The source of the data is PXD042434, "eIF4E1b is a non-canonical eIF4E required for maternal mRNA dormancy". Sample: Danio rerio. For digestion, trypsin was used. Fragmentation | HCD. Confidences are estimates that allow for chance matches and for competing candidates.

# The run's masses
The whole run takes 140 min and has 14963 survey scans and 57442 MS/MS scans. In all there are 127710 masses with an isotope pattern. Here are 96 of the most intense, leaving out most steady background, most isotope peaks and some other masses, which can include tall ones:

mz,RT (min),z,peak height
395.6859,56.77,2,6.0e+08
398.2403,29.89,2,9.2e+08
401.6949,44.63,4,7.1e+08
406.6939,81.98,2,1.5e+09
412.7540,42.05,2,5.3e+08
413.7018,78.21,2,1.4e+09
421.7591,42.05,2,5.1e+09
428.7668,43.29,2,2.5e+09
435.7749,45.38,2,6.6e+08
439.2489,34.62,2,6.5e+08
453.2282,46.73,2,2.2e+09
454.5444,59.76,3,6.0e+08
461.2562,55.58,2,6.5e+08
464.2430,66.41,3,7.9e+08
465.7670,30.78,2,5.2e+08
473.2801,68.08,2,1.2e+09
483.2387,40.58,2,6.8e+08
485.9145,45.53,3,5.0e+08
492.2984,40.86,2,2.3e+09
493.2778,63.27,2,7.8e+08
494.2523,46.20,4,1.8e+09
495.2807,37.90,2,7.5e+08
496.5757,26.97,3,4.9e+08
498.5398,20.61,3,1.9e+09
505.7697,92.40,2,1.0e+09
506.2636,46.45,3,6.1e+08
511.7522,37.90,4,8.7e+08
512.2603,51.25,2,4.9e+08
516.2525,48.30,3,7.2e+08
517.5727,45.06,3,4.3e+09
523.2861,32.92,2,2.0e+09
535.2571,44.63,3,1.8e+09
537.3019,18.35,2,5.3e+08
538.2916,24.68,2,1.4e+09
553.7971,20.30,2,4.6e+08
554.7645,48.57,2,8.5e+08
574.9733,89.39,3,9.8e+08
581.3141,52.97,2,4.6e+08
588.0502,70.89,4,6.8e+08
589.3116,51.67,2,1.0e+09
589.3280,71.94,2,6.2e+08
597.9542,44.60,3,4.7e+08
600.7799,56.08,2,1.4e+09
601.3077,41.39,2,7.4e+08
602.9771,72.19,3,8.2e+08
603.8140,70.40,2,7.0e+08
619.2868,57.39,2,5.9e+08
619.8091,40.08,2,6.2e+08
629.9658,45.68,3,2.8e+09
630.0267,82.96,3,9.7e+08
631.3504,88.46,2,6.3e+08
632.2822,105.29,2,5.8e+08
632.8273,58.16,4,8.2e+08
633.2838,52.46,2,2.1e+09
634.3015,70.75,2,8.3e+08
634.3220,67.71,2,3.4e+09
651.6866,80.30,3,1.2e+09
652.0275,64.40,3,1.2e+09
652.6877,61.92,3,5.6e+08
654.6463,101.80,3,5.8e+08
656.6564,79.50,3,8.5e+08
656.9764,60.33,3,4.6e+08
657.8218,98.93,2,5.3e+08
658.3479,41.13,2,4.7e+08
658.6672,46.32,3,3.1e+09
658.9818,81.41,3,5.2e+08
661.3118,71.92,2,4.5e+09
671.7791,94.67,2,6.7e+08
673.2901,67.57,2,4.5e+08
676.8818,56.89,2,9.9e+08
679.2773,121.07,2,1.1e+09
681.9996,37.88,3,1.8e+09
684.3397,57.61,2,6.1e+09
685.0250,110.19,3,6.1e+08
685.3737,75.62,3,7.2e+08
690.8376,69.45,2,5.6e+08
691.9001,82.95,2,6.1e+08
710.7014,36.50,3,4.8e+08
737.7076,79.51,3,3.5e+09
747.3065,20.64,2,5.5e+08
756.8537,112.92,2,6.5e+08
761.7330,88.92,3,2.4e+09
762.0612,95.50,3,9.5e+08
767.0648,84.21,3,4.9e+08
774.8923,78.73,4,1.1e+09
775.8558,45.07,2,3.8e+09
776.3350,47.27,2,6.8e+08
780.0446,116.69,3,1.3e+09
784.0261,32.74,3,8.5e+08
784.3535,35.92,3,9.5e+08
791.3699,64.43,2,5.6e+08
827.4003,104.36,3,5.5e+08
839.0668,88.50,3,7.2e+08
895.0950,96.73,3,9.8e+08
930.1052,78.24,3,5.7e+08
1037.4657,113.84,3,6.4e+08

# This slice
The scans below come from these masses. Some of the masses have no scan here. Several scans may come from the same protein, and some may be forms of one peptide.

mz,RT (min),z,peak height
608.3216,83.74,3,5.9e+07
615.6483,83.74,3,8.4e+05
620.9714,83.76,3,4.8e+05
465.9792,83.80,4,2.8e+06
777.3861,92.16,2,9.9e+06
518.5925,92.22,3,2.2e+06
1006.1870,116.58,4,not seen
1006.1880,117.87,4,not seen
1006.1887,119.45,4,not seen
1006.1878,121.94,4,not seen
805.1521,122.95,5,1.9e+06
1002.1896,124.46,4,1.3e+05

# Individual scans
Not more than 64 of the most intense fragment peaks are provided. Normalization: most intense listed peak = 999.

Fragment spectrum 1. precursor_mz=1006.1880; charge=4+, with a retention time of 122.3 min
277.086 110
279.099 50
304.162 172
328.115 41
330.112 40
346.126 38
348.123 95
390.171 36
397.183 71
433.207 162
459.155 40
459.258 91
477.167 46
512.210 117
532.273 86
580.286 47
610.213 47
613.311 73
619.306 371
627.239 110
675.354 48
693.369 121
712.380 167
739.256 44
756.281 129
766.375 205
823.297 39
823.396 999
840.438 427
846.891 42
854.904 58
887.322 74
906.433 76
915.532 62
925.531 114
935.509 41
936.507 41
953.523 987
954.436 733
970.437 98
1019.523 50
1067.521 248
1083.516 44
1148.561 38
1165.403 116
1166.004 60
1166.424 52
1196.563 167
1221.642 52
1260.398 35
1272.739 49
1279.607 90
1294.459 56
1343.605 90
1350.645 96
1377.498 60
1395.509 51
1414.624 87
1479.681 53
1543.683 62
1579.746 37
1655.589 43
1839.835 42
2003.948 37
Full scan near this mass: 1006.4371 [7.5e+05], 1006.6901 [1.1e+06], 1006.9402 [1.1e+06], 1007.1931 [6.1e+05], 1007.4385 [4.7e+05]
Top candidate: FLSAGHVQIPGNQDDEMYDETMEAM[Oxidation]EIMGFSVEER
Chance of being right: 0.98
Peak identities:
277.086 110 int. M[Oxidation]E
279.099 50 int. YD
304.162 172 y2
328.115 41 int. DET-18
330.112 40 int. EAM[Oxidation]-18
346.126 38 int. DET
348.123 95 int. EAM[Oxidation]
390.171 36 int. M[Oxidation]EI
397.183 71 int. PGNQ
433.207 162 y3
459.155 40 unassigned
459.258 91 unassigned
477.167 46 int. DETM
512.210 117 int. PGNQD
532.273 86 y4
580.286 47 unassigned
610.213 47 unassigned
613.311 73 b6
619.306 371 y5
627.239 110 int. PGNQDD
675.354 48 b13^2+
693.369 121 unassigned
712.380 167 b7
739.256 44 unassigned
756.281 129 unassigned
766.375 205 y6
823.297 39 unassigned
823.396 999 y7
840.438 427 b8
846.891 42 unassigned
854.904 58 b16^2+
887.322 74 unassigned
906.433 76 unassigned
915.532 62 unassigned
925.531 114 a9
935.509 41 b9-18
936.507 41 b9-18 isotope
953.523 987 b9
954.436 733 y8
970.437 98 unassigned
1019.523 50 unassigned
1067.521 248 y9
1083.516 44 unassigned
1148.561 38 unassigned
1165.403 116 unassigned
1166.004 60 b21-17^2+
1166.424 52 unassigned
1196.563 167 y10
1221.642 52 b12
1260.398 35 unassigned
1272.739 49 unassigned
1279.607 90 y11-64
1294.459 56 unassigned
1343.605 90 y11
1350.645 96 y12-64
1377.498 60 unassigned
1395.509 51 unassigned
1414.624 87 unassigned
1479.681 53 y13-64
1543.683 62 y13
1579.746 37 b15
1655.589 43 unassigned
1839.835 42 b17
2003.948 37 unassigned

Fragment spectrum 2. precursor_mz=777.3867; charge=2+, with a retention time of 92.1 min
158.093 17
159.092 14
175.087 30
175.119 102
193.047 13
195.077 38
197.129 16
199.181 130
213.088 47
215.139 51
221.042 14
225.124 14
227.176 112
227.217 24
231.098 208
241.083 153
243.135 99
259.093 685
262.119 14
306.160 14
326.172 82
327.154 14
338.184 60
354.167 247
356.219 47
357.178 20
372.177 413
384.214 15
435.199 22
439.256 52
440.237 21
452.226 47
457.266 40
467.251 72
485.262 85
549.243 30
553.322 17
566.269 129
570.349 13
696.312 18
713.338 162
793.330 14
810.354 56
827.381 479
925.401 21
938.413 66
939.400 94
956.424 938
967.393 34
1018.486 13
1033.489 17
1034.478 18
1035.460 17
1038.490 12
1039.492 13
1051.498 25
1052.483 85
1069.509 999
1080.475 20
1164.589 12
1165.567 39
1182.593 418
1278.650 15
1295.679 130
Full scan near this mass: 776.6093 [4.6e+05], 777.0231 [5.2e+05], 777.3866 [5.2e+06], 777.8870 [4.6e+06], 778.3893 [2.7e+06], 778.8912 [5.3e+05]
Top candidate: EELLLENFNNYR
Chance of being right: 0.99
Peak identities:
158.093 17 y1-17
159.092 14 unassigned
175.087 30 unassigned
175.119 102 y1
193.047 13 unassigned
195.077 38 unassigned
197.129 16 unassigned
199.181 130 int. LL-28
213.088 47 unassigned
215.139 51 int. EL-28
221.042 14 unassigned
225.124 14 int. EL-18
227.176 112 int. LL
227.217 24 unassigned
231.098 208 a2
241.083 153 b2-18
243.135 99 int. EL
259.093 685 b2
262.119 14 int. NF
306.160 14 unassigned
326.172 82 unassigned
327.154 14 unassigned
338.184 60 y2
354.167 247 b3-18
356.219 47 int. ELL
357.178 20 int. LEN
372.177 413 b3
384.214 15 unassigned
435.199 22 y3-17
439.256 52 unassigned
440.237 21 unassigned
452.226 47 y3
457.266 40 a4
467.251 72 b4-18
485.262 85 b4
549.243 30 y4-17
553.322 17 unassigned
566.269 129 y4
570.349 13 unassigned
696.312 18 y5-17
713.338 162 y5
793.330 14 unassigned
810.354 56 y6-17
827.381 479 y6
925.401 21 unassigned
938.413 66 y7-18
939.400 94 y7-17
956.424 938 y7
967.393 34 unassigned
1018.486 13 unassigned
1033.489 17 unassigned
1034.478 18 unassigned
1035.460 17 unassigned
1038.490 12 unassigned
1039.492 13 unassigned
1051.498 25 y8-18
1052.483 85 y8-17
1069.509 999 y8
1080.475 20 unassigned
1164.589 12 y9-18
1165.567 39 y9-17
1182.593 418 y9
1278.650 15 y10-17
1295.679 130 y10

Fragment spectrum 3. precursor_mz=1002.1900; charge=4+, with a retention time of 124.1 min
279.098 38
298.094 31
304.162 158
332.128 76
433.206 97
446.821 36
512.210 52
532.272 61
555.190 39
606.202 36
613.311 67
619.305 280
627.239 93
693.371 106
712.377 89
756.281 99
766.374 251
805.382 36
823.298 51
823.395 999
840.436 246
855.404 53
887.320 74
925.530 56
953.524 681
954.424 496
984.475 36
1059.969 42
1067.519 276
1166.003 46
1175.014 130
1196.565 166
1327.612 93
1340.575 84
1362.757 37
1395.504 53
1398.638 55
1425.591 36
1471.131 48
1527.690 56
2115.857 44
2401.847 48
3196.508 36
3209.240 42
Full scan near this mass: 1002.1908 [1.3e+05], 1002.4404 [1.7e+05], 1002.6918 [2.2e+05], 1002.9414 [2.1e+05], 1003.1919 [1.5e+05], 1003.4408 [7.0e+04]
Against scan 1, this peptide measures about 15.99 Da lighter. Recurring here: scan 1's y3, y4, y5, y6, y7, y8, y9 and y10. Moved by the same mass: scan 1's y11 to 1327.612, y13 to 1527.690.
Top candidate: FLSAGHVQIPGNQDDEMYDETMEAMEIMGFSVEER
Chance of being right: 0.90
Peak identities:
279.098 38 int. YD
298.094 31 unassigned
304.162 158 y2
332.128 76 int. MEA
433.206 97 y3
446.821 36 unassigned
512.210 52 int. PGNQD
532.272 61 y4
555.190 39 unassigned
606.202 36 unassigned
613.311 67 b6
619.305 280 y5
627.239 93 int. PGNQDD
693.371 106 unassigned
712.377 89 b7
756.281 99 unassigned
766.374 251 y6
805.382 36 y7-18
823.298 51 unassigned
823.395 999 y7
840.436 246 b8
855.404 53 unassigned
887.320 74 unassigned
925.530 56 a9
953.524 681 b9
954.424 496 y8
984.475 36 unassigned
1059.969 42 unassigned
1067.519 276 y9
1166.003 46 b21-17^2+
1175.014 130 unassigned
1196.565 166 y10
1327.612 93 y11
1340.575 84 unassigned
1362.757 37 unassigned
1395.504 53 unassigned
1398.638 55 y12
1425.591 36 unassigned
1471.131 48 unassigned
1527.690 56 y13
2115.857 44 unassigned
2401.847 48 unassigned
3196.508 36 unassigned
3209.240 42 unassigned

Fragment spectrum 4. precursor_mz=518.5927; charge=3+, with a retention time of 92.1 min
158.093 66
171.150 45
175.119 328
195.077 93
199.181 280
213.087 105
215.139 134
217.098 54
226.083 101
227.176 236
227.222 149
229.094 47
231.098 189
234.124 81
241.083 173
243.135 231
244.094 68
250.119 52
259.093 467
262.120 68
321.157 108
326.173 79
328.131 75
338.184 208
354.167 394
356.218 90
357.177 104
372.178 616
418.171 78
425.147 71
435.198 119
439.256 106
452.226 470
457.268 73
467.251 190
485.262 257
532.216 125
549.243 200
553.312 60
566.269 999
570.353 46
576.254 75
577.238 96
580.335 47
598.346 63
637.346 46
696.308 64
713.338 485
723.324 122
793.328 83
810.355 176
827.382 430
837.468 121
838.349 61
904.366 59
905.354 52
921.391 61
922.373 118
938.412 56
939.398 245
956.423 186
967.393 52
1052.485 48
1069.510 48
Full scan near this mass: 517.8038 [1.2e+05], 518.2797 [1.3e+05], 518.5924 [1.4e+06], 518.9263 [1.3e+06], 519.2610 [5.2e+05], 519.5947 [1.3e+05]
Same neutral mass as scan 2, at another charge and at about the same time. The peaks in common include that scan's y1, y2, y3, y4, y5, y6, y7 and y8.
Top candidate: EELLLENFNNYR
Chance of being right: 0.99
Peak identities:
158.093 66 y1-17
171.150 45 unassigned
175.119 328 y1
195.077 93 unassigned
199.181 280 int. LL-28
213.087 105 unassigned
215.139 134 int. EL-28
217.098 54 unassigned
226.083 101 int. EN-18
227.176 236 int. LL
227.222 149 unassigned
229.094 47 int. NN
231.098 189 a2
234.124 81 int. NF-28
241.083 173 b2-18
243.135 231 int. EL
244.094 68 int. EN
250.119 52 unassigned
259.093 467 b2
262.120 68 int. NF
321.157 108 y2-17
326.173 79 unassigned
328.131 75 unassigned
338.184 208 y2
354.167 394 b3-18
356.218 90 int. ELL
357.177 104 y5^2+
372.178 616 b3
418.171 78 unassigned
425.147 71 unassigned
435.198 119 y3-17
439.256 106 unassigned
452.226 470 y3
457.268 73 a4
467.251 190 b4-18
485.262 257 b4
532.216 125 unassigned
549.243 200 y4-17
553.312 60 unassigned
566.269 999 y4
570.353 46 a5
576.254 75 unassigned
577.238 96 unassigned
580.335 47 b5-18
598.346 63 b5
637.346 46 unassigned
696.308 64 y5-17
713.338 485 y5
723.324 122 unassigned
793.328 83 unassigned
810.355 176 y6-17
827.382 430 y6
837.468 121 unassigned
838.349 61 unassigned
904.366 59 unassigned
905.354 52 unassigned
921.391 61 unassigned
922.373 118 unassigned
938.412 56 y7-18
939.398 245 y7-17
956.423 186 y7
967.393 52 unassigned
1052.485 48 y8-17
1069.510 48 y8

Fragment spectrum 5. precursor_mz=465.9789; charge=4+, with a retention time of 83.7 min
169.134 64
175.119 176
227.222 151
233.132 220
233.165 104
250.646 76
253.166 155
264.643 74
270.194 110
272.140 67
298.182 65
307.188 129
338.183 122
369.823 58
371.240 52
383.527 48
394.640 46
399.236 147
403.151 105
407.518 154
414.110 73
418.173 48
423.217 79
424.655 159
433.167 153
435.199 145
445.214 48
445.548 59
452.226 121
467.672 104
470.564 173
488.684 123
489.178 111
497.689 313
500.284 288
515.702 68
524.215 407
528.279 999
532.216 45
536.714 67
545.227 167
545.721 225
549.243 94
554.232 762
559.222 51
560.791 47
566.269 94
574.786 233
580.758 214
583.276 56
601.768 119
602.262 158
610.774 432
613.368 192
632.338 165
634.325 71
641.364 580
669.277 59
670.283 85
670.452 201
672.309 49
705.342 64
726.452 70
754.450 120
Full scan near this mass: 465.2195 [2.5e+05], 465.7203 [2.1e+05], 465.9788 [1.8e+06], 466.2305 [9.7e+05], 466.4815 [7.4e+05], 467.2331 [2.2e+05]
Against scan 2, this peptide measures about 307.13 Da heavier. Shared peaks include that scan's y1, y2, y3 and y4.
Top candidate: LREELLLENFNNYR, carrying a calcium ion in place of two protons (+37.947 Da) at an undetermined site
Chance of being right: 0.90
Peak identities:
169.134 64 unassigned
175.119 176 y1
227.222 151 unassigned
233.132 220 unassigned
233.165 104 unassigned
250.646 76 unassigned
253.166 155 b2-17
264.643 74 b4^2+
270.194 110 b2
272.140 67 unassigned
298.182 65 unassigned
307.188 129 unassigned
338.183 122 y2
369.823 58 unassigned
371.240 52 a3
383.527 48 unassigned
394.640 46 unassigned
399.236 147 b3
403.151 105 unassigned
407.518 154 unassigned
414.110 73 unassigned
418.173 48 unassigned
423.217 79 unassigned
424.655 159 unassigned
433.167 153 unassigned
435.199 145 y3-17
445.214 48 unassigned
445.548 59 unassigned
452.226 121 y3
467.672 104 unassigned
470.564 173 unassigned
488.684 123 y7-18^2+
489.178 111 y7-17^2+
497.689 313 y7^2+
500.284 288 a4
515.702 68 unassigned
524.215 407 unassigned
528.279 999 b4
532.216 45 unassigned
536.714 67 unassigned
545.227 167 y8-18^2+
545.721 225 y8-17^2+
549.243 94 y4-17
554.232 762 y8^2+
559.222 51 unassigned
560.791 47 unassigned
566.269 94 y4
574.786 233 b9^2+
580.758 214 unassigned
583.276 56 y13^3+
601.768 119 y9-18^2+
602.262 158 y9-17^2+
610.774 432 y9^2+
613.368 192 a5
632.338 165 unassigned
634.325 71 unassigned
641.364 580 b5
669.277 59 unassigned
670.283 85 unassigned
670.452 201 unassigned
672.309 49 unassigned
705.342 64 b11^2+
726.452 70 a6
754.450 120 b6

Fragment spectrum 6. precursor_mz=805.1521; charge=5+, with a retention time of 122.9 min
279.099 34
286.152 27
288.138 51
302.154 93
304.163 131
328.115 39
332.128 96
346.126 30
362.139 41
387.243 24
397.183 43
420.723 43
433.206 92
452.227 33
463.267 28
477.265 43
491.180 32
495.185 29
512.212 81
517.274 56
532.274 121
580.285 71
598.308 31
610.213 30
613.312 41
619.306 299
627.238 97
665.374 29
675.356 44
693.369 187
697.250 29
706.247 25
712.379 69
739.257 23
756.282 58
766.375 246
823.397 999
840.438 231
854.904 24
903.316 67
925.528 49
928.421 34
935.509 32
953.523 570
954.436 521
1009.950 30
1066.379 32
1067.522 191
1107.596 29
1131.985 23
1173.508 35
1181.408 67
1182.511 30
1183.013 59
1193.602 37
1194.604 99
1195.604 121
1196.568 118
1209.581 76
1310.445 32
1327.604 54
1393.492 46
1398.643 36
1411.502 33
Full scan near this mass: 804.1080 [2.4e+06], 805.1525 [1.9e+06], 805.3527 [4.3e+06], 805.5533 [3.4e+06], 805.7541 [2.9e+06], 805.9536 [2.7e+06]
Same neutral mass as scan 1, in a different charge state. A modification may sit on another residue here, which would move the fragments between the two sites. Shared peaks include that scan's y3, y4, y5, y6, y7, y8, y9 and y10.
Top candidate: FLSAGHVQIPGNQDDEM[Oxidation]YDETMEAMEIMGFSVEER
Chance of being right: 0.98
Peak identities:
279.099 34 int. YD
286.152 27 y2-18
288.138 51 unassigned
302.154 93 int. IMG
304.163 131 y2
328.115 39 int. DET-18
332.128 96 int. MEA
346.126 30 int. DET
362.139 41 int. ETM
387.243 24 unassigned
397.183 43 int. PGNQ
420.723 43 b8^2+
433.206 92 y3
452.227 33 unassigned
463.267 28 unassigned
477.265 43 b9^2+
491.180 32 int. ETME
495.185 29 unassigned
512.212 81 int. PGNQD
517.274 56 b10-17^2+
532.274 121 y4
580.285 71 unassigned
598.308 31 unassigned
610.213 30 unassigned
613.312 41 b6
619.306 299 y5
627.238 97 int. PGNQDD
665.374 29 unassigned
675.356 44 b13^2+
693.369 187 unassigned
697.250 29 unassigned
706.247 25 unassigned
712.379 69 b7
739.257 23 unassigned
756.282 58 unassigned
766.375 246 y6
823.397 999 y7
840.438 231 b8
854.904 24 b16^2+
903.316 67 unassigned
925.528 49 a9
928.421 34 b17^2+
935.509 32 b9-18
953.523 570 b9
954.436 521 y8
1009.950 30 b18^2+
1066.379 32 unassigned
1067.522 191 y9
1107.596 29 b11
1131.985 23 b20^2+
1173.508 35 b21-18^2+
1181.408 67 unassigned
1182.511 30 b21^2+
1183.013 59 b21^2+ isotope
1193.602 37 unassigned
1194.604 99 unassigned
1195.604 121 unassigned
1196.568 118 y10
1209.581 76 unassigned
1310.445 32 unassigned
1327.604 54 y11
1393.492 46 unassigned
1398.643 36 y12
1411.502 33 unassigned

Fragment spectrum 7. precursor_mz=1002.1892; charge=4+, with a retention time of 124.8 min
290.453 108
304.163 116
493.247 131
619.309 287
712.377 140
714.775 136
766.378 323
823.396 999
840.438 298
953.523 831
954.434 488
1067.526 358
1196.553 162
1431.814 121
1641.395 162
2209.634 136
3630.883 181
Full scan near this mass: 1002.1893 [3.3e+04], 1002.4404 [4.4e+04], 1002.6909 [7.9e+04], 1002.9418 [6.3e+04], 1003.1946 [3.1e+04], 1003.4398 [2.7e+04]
Same precursor as scan 3. Recurring here: that scan's b9, y2, y5, y6, y7, y8, y9 and y10.
Top candidate: FLSAGHVQIPGNQDDEMYDETMEAMEIMGFSVEER
Chance of being right: 0.90
Peak identities:
290.453 108 unassigned
304.163 116 y2
493.247 131 unassigned
619.309 287 y5
712.377 140 b7
714.775 136 unassigned
766.378 323 y6
823.396 999 y7
840.438 298 b8
953.523 831 b9
954.434 488 y8
1067.526 358 y9
1196.553 162 y10
1431.814 121 unassigned
1641.395 162 unassigned
2209.634 136 unassigned
3630.883 181 unassigned

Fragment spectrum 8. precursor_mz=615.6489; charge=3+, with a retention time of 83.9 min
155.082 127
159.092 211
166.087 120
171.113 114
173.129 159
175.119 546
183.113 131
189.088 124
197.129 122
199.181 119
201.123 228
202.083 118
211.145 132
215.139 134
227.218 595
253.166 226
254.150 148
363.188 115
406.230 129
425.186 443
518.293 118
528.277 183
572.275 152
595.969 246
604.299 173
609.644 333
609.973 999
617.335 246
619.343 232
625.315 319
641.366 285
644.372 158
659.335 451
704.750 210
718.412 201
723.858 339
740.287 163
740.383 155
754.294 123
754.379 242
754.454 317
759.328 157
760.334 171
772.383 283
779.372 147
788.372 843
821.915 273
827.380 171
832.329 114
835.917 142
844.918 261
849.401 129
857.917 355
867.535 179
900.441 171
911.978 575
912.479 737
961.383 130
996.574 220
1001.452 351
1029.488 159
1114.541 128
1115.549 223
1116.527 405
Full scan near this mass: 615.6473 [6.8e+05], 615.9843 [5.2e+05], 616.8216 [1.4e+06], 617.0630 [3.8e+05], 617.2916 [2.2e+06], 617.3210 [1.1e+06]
Against scan 5, the neutral mass is about 15.96 Da lighter. The peaks in common include scan 5's b4, b5, b6 and y1.
Top candidate: LREELLLENFNNYR, carrying a sodium ion in place of a proton (+21.982 Da) at an undetermined site
Chance of being right: 0.90
Peak identities:
155.082 127 unassigned
159.092 211 unassigned
166.087 120 unassigned
171.113 114 unassigned
173.129 159 unassigned
175.119 546 y1
183.113 131 unassigned
189.088 124 unassigned
197.129 122 unassigned
199.181 119 unassigned
201.123 228 unassigned
202.083 118 unassigned
211.145 132 unassigned
215.139 134 unassigned
227.218 595 unassigned
253.166 226 b2-17
254.150 148 unassigned
363.188 115 unassigned
406.230 129 unassigned
425.186 443 unassigned
518.293 118 unassigned
528.277 183 b4
572.275 152 unassigned
595.969 246 unassigned
604.299 173 unassigned
609.644 333 precursor-18^3+
609.973 999 precursor-17^3+
617.335 246 unassigned
619.343 232 unassigned
625.315 319 unassigned
641.366 285 b5
644.372 158 unassigned
659.335 451 y10^2+
704.750 210 unassigned
718.412 201 unassigned
723.858 339 y11^2+
740.287 163 unassigned
740.383 155 unassigned
754.294 123 unassigned
754.379 242 b12^2+
754.454 317 b6
759.328 157 unassigned
760.334 171 unassigned
772.383 283 unassigned
779.372 147 y12-18^2+
788.372 843 y12^2+
821.915 273 unassigned
827.380 171 y6
832.329 114 unassigned
835.917 142 b13^2+
844.918 261 unassigned
849.401 129 unassigned
857.917 355 y13-17^2+
867.535 179 b7
900.441 171 unassigned
911.978 575 unassigned
912.479 737 unassigned
961.383 130 y7-17
996.574 220 unassigned
1001.452 351 unassigned
1029.488 159 unassigned
1114.541 128 unassigned
1115.549 223 unassigned
1116.527 405 unassigned

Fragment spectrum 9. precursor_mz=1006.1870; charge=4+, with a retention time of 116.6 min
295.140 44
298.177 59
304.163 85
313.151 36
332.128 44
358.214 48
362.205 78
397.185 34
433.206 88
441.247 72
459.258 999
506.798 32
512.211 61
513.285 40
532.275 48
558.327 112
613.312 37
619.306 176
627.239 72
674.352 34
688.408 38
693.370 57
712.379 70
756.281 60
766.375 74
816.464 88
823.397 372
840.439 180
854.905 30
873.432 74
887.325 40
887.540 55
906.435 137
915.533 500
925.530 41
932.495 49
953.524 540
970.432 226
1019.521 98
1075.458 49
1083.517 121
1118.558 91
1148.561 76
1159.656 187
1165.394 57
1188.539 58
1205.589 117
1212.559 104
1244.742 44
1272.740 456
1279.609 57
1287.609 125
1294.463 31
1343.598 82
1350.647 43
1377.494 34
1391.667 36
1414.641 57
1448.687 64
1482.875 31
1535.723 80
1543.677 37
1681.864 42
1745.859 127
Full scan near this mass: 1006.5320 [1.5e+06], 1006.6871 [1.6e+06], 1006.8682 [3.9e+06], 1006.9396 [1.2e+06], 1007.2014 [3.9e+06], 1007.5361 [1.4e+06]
Same precursor as scan 1, but 6 min earlier. A modification may sit on another residue here, which would move the fragments between the two sites. The peaks in common include that scan's y2, y3, y4, y5, y6, y7, y11 and y13.
Top candidate: FLSAGHVQIPGNQDDEMYDETMEAMEIM[Oxidation]GFSVEER
Chance of being right: 0.99
Peak identities:
295.140 44 unassigned
298.177 59 unassigned
304.163 85 y2
313.151 36 unassigned
332.128 44 int. MEA
358.214 48 unassigned
362.205 78 unassigned
397.185 34 int. PGNQ
433.206 88 y3
441.247 72 unassigned
459.258 999 unassigned
506.798 32 unassigned
512.211 61 int. PGNQD
513.285 40 unassigned
532.275 48 y4
558.327 112 unassigned
613.312 37 b6
619.306 176 y5
627.239 72 int. PGNQDD
674.352 34 unassigned
688.408 38 unassigned
693.370 57 unassigned
712.379 70 b7
756.281 60 unassigned
766.375 74 y6
816.464 88 unassigned
823.397 372 y7
840.439 180 b8
854.905 30 b16^2+
873.432 74 unassigned
887.325 40 unassigned
887.540 55 unassigned
906.435 137 y8-64
915.533 500 unassigned
925.530 41 a9
932.495 49 unassigned
953.524 540 b9
970.432 226 y8
1019.521 98 y9-64
1075.458 49 unassigned
1083.517 121 y9
1118.558 91 unassigned
1148.561 76 y10-64
1159.656 187 unassigned
1165.394 57 unassigned
1188.539 58 unassigned
1205.589 117 unassigned
1212.559 104 y10
1244.742 44 unassigned
1272.740 456 unassigned
1279.609 57 y11-64
1287.609 125 unassigned
1294.463 31 unassigned
1343.598 82 y11
1350.647 43 y12-64
1377.494 34 unassigned
1391.667 36 unassigned
1414.641 57 y12
1448.687 64 unassigned
1482.875 31 unassigned
1535.723 80 unassigned
1543.677 37 y13
1681.864 42 unassigned
1745.859 127 unassigned
Probable co-eluting peptide: KIGFEIGAVPFIPISGWSGENM[Oxidation]IVPSQK (3+), giving y3 362.205, y4 459.258, y5 558.327, b6 688.408, b8 816.464, b9 915.533, y8 932.495, y10 1118.558, b11 1159.656, y11 1205.589, b12 1272.740, y12 1391.667, y13 1448.687, b14 1482.875, y14 1535.723, y16 1745.859

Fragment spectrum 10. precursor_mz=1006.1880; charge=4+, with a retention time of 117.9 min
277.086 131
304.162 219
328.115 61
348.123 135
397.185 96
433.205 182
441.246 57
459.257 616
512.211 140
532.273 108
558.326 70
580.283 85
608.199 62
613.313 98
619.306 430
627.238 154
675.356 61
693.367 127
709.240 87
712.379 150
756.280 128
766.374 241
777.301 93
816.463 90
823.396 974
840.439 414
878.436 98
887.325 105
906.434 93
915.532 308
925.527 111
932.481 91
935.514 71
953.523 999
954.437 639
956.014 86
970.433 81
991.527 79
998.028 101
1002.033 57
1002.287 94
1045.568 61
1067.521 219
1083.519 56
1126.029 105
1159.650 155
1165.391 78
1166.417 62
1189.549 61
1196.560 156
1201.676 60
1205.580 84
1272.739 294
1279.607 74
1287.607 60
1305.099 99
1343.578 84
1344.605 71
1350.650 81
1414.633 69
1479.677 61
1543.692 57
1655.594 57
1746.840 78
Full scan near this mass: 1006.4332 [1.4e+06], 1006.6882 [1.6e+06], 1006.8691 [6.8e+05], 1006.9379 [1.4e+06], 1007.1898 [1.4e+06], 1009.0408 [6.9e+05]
The same precursor as scan 1, but 4 min earlier. The peaks in common include that scan's y4, y5, y6, y7, y8, y9, y10 and y13.
Top candidate: FLSAGHVQIPGNQDDEMYDETMEAM[Oxidation]EIMGFSVEER
Chance of being right: 0.95
Peak identities:
277.086 131 int. M[Oxidation]E
304.162 219 y2
328.115 61 unassigned
348.123 135 int. EAM[Oxidation]
397.185 96 int. PGNQ
433.205 182 y3
441.246 57 unassigned
459.257 616 unassigned
512.211 140 int. PGNQD
532.273 108 y4
558.326 70 unassigned
580.283 85 unassigned
608.199 62 unassigned
613.313 98 b6
619.306 430 y5
627.238 154 int. PGNQDD
675.356 61 b13^2+
693.367 127 unassigned
709.240 87 unassigned
712.379 150 b7
756.280 128 unassigned
766.374 241 y6
777.301 93 unassigned
816.463 90 unassigned
823.396 974 y7
840.439 414 b8
878.436 98 unassigned
887.325 105 unassigned
906.434 93 unassigned
915.532 308 unassigned
925.527 111 a9
932.481 91 unassigned
935.514 71 b9-18
953.523 999 b9
954.437 639 y8
956.014 86 unassigned
970.433 81 unassigned
991.527 79 unassigned
998.028 101 unassigned
1002.033 57 unassigned
1002.287 94 unassigned
1045.568 61 unassigned
1067.521 219 y9
1083.519 56 unassigned
1126.029 105 unassigned
1159.650 155 unassigned
1165.391 78 unassigned
1166.417 62 unassigned
1189.549 61 unassigned
1196.560 156 y10
1201.676 60 unassigned
1205.580 84 unassigned
1272.739 294 unassigned
1279.607 74 y11-64
1287.607 60 unassigned
1305.099 99 unassigned
1343.578 84 unassigned
1344.605 71 unassigned
1350.650 81 unassigned
1414.633 69 y12
1479.677 61 y13-64
1543.692 57 y13
1655.594 57 unassigned
1746.840 78 unassigned

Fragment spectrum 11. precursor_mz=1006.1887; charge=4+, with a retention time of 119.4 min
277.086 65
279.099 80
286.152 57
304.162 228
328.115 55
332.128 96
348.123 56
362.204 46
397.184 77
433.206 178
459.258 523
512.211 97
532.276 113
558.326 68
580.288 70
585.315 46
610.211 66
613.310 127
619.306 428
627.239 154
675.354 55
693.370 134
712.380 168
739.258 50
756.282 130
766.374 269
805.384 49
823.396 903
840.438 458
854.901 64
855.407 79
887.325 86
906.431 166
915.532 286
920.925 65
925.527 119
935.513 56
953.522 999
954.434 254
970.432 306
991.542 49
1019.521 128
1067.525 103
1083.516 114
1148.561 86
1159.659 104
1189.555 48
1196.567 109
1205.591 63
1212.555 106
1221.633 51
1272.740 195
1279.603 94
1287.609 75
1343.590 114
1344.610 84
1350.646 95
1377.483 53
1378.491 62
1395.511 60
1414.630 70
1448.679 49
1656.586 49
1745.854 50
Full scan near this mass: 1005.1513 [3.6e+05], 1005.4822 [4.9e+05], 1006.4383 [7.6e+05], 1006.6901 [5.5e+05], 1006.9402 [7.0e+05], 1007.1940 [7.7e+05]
Same neutral mass as scan 6, at another charge, but 4 min earlier. A modification may sit on another residue here, which would move the fragments between the two sites. The peaks in common include that scan's b13^2+, b16^2+, y2, y3, y4, y5, y6 and y7.
Top candidate: FLSAGHVQIPGNQDDEMYDETMEAMEIM[Oxidation]GFSVEER
Chance of being right: 0.70
Not ruled out: FLSAGHVQIPGNQDDEMYDETMEAM[Oxidation]EIMGFSVEER (0.25)
Positional isomers that this scan does not fully resolve.
Peak identities (top candidate):
277.086 65 unassigned
279.099 80 int. YD
286.152 57 y2-18
304.162 228 y2
328.115 55 unassigned
332.128 96 int. MEA
348.123 56 unassigned
362.204 46 unassigned
397.184 77 int. PGNQ
433.206 178 y3
459.258 523 unassigned
512.211 97 int. PGNQD
532.276 113 y4
558.326 68 unassigned
580.288 70 unassigned
585.315 46 a6
610.211 66 unassigned
613.310 127 b6
619.306 428 y5
627.239 154 int. PGNQDD
675.354 55 b13^2+
693.370 134 unassigned
712.380 168 b7
739.258 50 unassigned
756.282 130 unassigned
766.374 269 y6
805.384 49 y7-18
823.396 903 y7
840.438 458 b8
854.901 64 b16^2+
855.407 79 b16^2+ isotope
887.325 86 unassigned
906.431 166 y8-64
915.532 286 unassigned
920.925 65 unassigned
925.527 119 a9
935.513 56 b9-18
953.522 999 b9
954.434 254 unassigned
970.432 306 y8
991.542 49 unassigned
1019.521 128 y9-64
1067.525 103 unassigned
1083.516 114 y9
1148.561 86 y10-64
1159.659 104 unassigned
1189.555 48 unassigned
1196.567 109 unassigned
1205.591 63 unassigned
1212.555 106 y10
1221.633 51 b12
1272.740 195 unassigned
1279.603 94 y11-64
1287.609 75 unassigned
1343.590 114 y11
1344.610 84 unassigned
1350.646 95 y12-64
1377.483 53 unassigned
1378.491 62 unassigned
1395.511 60 unassigned
1414.630 70 y12
1448.679 49 unassigned
1656.586 49 unassigned
1745.854 50 unassigned

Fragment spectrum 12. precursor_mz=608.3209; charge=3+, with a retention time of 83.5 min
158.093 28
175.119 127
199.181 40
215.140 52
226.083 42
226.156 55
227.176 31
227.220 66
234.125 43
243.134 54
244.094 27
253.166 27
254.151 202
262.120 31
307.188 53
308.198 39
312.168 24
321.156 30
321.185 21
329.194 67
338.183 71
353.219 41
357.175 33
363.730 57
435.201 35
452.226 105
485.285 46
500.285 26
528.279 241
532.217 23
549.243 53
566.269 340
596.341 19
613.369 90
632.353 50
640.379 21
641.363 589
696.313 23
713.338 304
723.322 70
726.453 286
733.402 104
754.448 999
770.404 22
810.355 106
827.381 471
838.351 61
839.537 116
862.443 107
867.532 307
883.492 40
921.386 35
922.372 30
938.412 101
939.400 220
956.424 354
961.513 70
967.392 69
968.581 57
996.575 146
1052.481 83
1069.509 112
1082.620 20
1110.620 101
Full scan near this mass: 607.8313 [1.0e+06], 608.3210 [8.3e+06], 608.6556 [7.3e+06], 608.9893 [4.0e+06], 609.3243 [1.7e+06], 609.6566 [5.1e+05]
Relative to scan 8, the neutral mass is about 21.98 Da lighter. Shared peaks include that scan's b4, b5, b6, b7, y1 and y6.
Top candidate: LREELLLENFNNYR
Chance of being right: 0.99
Peak identities:
158.093 28 y1-17
175.119 127 y1
199.181 40 int. LL-28
215.140 52 int. EL-28
226.083 42 int. EN-18
226.156 55 unassigned
227.176 31 int. LL
227.220 66 unassigned
234.125 43 int. NF-28
243.134 54 int. EL
244.094 27 int. EN
253.166 27 b2-17
254.151 202 unassigned
262.120 31 int. NF
307.188 53 unassigned
308.198 39 unassigned
312.168 24 unassigned
321.156 30 y2-17
321.185 21 b5^2+
329.194 67 unassigned
338.183 71 y2
353.219 41 unassigned
357.175 33 y5^2+
363.730 57 unassigned
435.201 35 y3-17
452.226 105 y3
485.285 46 unassigned
500.285 26 a4
528.279 241 b4
532.217 23 unassigned
549.243 53 y4-17
566.269 340 y4
596.341 19 unassigned
613.369 90 a5
632.353 50 unassigned
640.379 21 unassigned
641.363 589 b5
696.313 23 y5-17
713.338 304 y5
723.322 70 unassigned
726.453 286 a6
733.402 104 unassigned
754.448 999 b6
770.404 22 unassigned
810.355 106 y6-17
827.381 471 y6
838.351 61 unassigned
839.537 116 a7
862.443 107 unassigned
867.532 307 b7
883.492 40 unassigned
921.386 35 unassigned
922.372 30 unassigned
938.412 101 y7-18
939.400 220 y7-17
956.424 354 y7
961.513 70 unassigned
967.392 69 unassigned
968.581 57 a8
996.575 146 b8
1052.481 83 y8-17
1069.509 112 y8
1082.620 20 a9
1110.620 101 b9

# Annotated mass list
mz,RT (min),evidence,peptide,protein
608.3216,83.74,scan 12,LREELLLENFNNYR,myh11a
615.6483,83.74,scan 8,LREELLLENFNNYR with a sodium ion in place of a proton (+21.982 Da); the site is not settled,myh11a
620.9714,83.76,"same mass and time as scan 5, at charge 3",LREELLLENFNNYR with a calcium ion in place of two protons (+37.947 Da); the site is not settled,myh11a
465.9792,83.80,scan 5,LREELLLENFNNYR + a calcium ion in place of two protons (+37.947 Da) (site open),myh11a
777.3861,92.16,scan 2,EELLLENFNNYR,myh11a
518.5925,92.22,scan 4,EELLLENFNNYR,myh11a
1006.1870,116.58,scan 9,FLSAGHVQIPGNQDDEMYDETMEAMEIM[Oxidation]GFSVEER,myh11a
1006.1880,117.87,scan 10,FLSAGHVQIPGNQDDEMYDETMEAM[Oxidation]EIMGFSVEER,myh11a
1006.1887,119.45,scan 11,FLSAGHVQIPGNQDDEMYDETMEAMEIM[Oxidation]GFSVEER (site uncertain),myh11a
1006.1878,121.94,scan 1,FLSAGHVQIPGNQDDEMYDETMEAM[Oxidation]EIMGFSVEER,myh11a
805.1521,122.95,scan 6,FLSAGHVQIPGNQDDEM[Oxidation]YDETMEAMEIMGFSVEER,myh11a
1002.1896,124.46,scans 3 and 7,FLSAGHVQIPGNQDDEMYDETMEAMEIMGFSVEER,myh11a

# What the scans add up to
- Scans 1, 2, 3, 4, 5, 6, 7, 8, 9, 10, 11 and 12: 3 peptides of Myosin-11a isoform X1 (myh11a, A0A8M9QFE6). These scans cover residues 302-350 of its 1983 residues.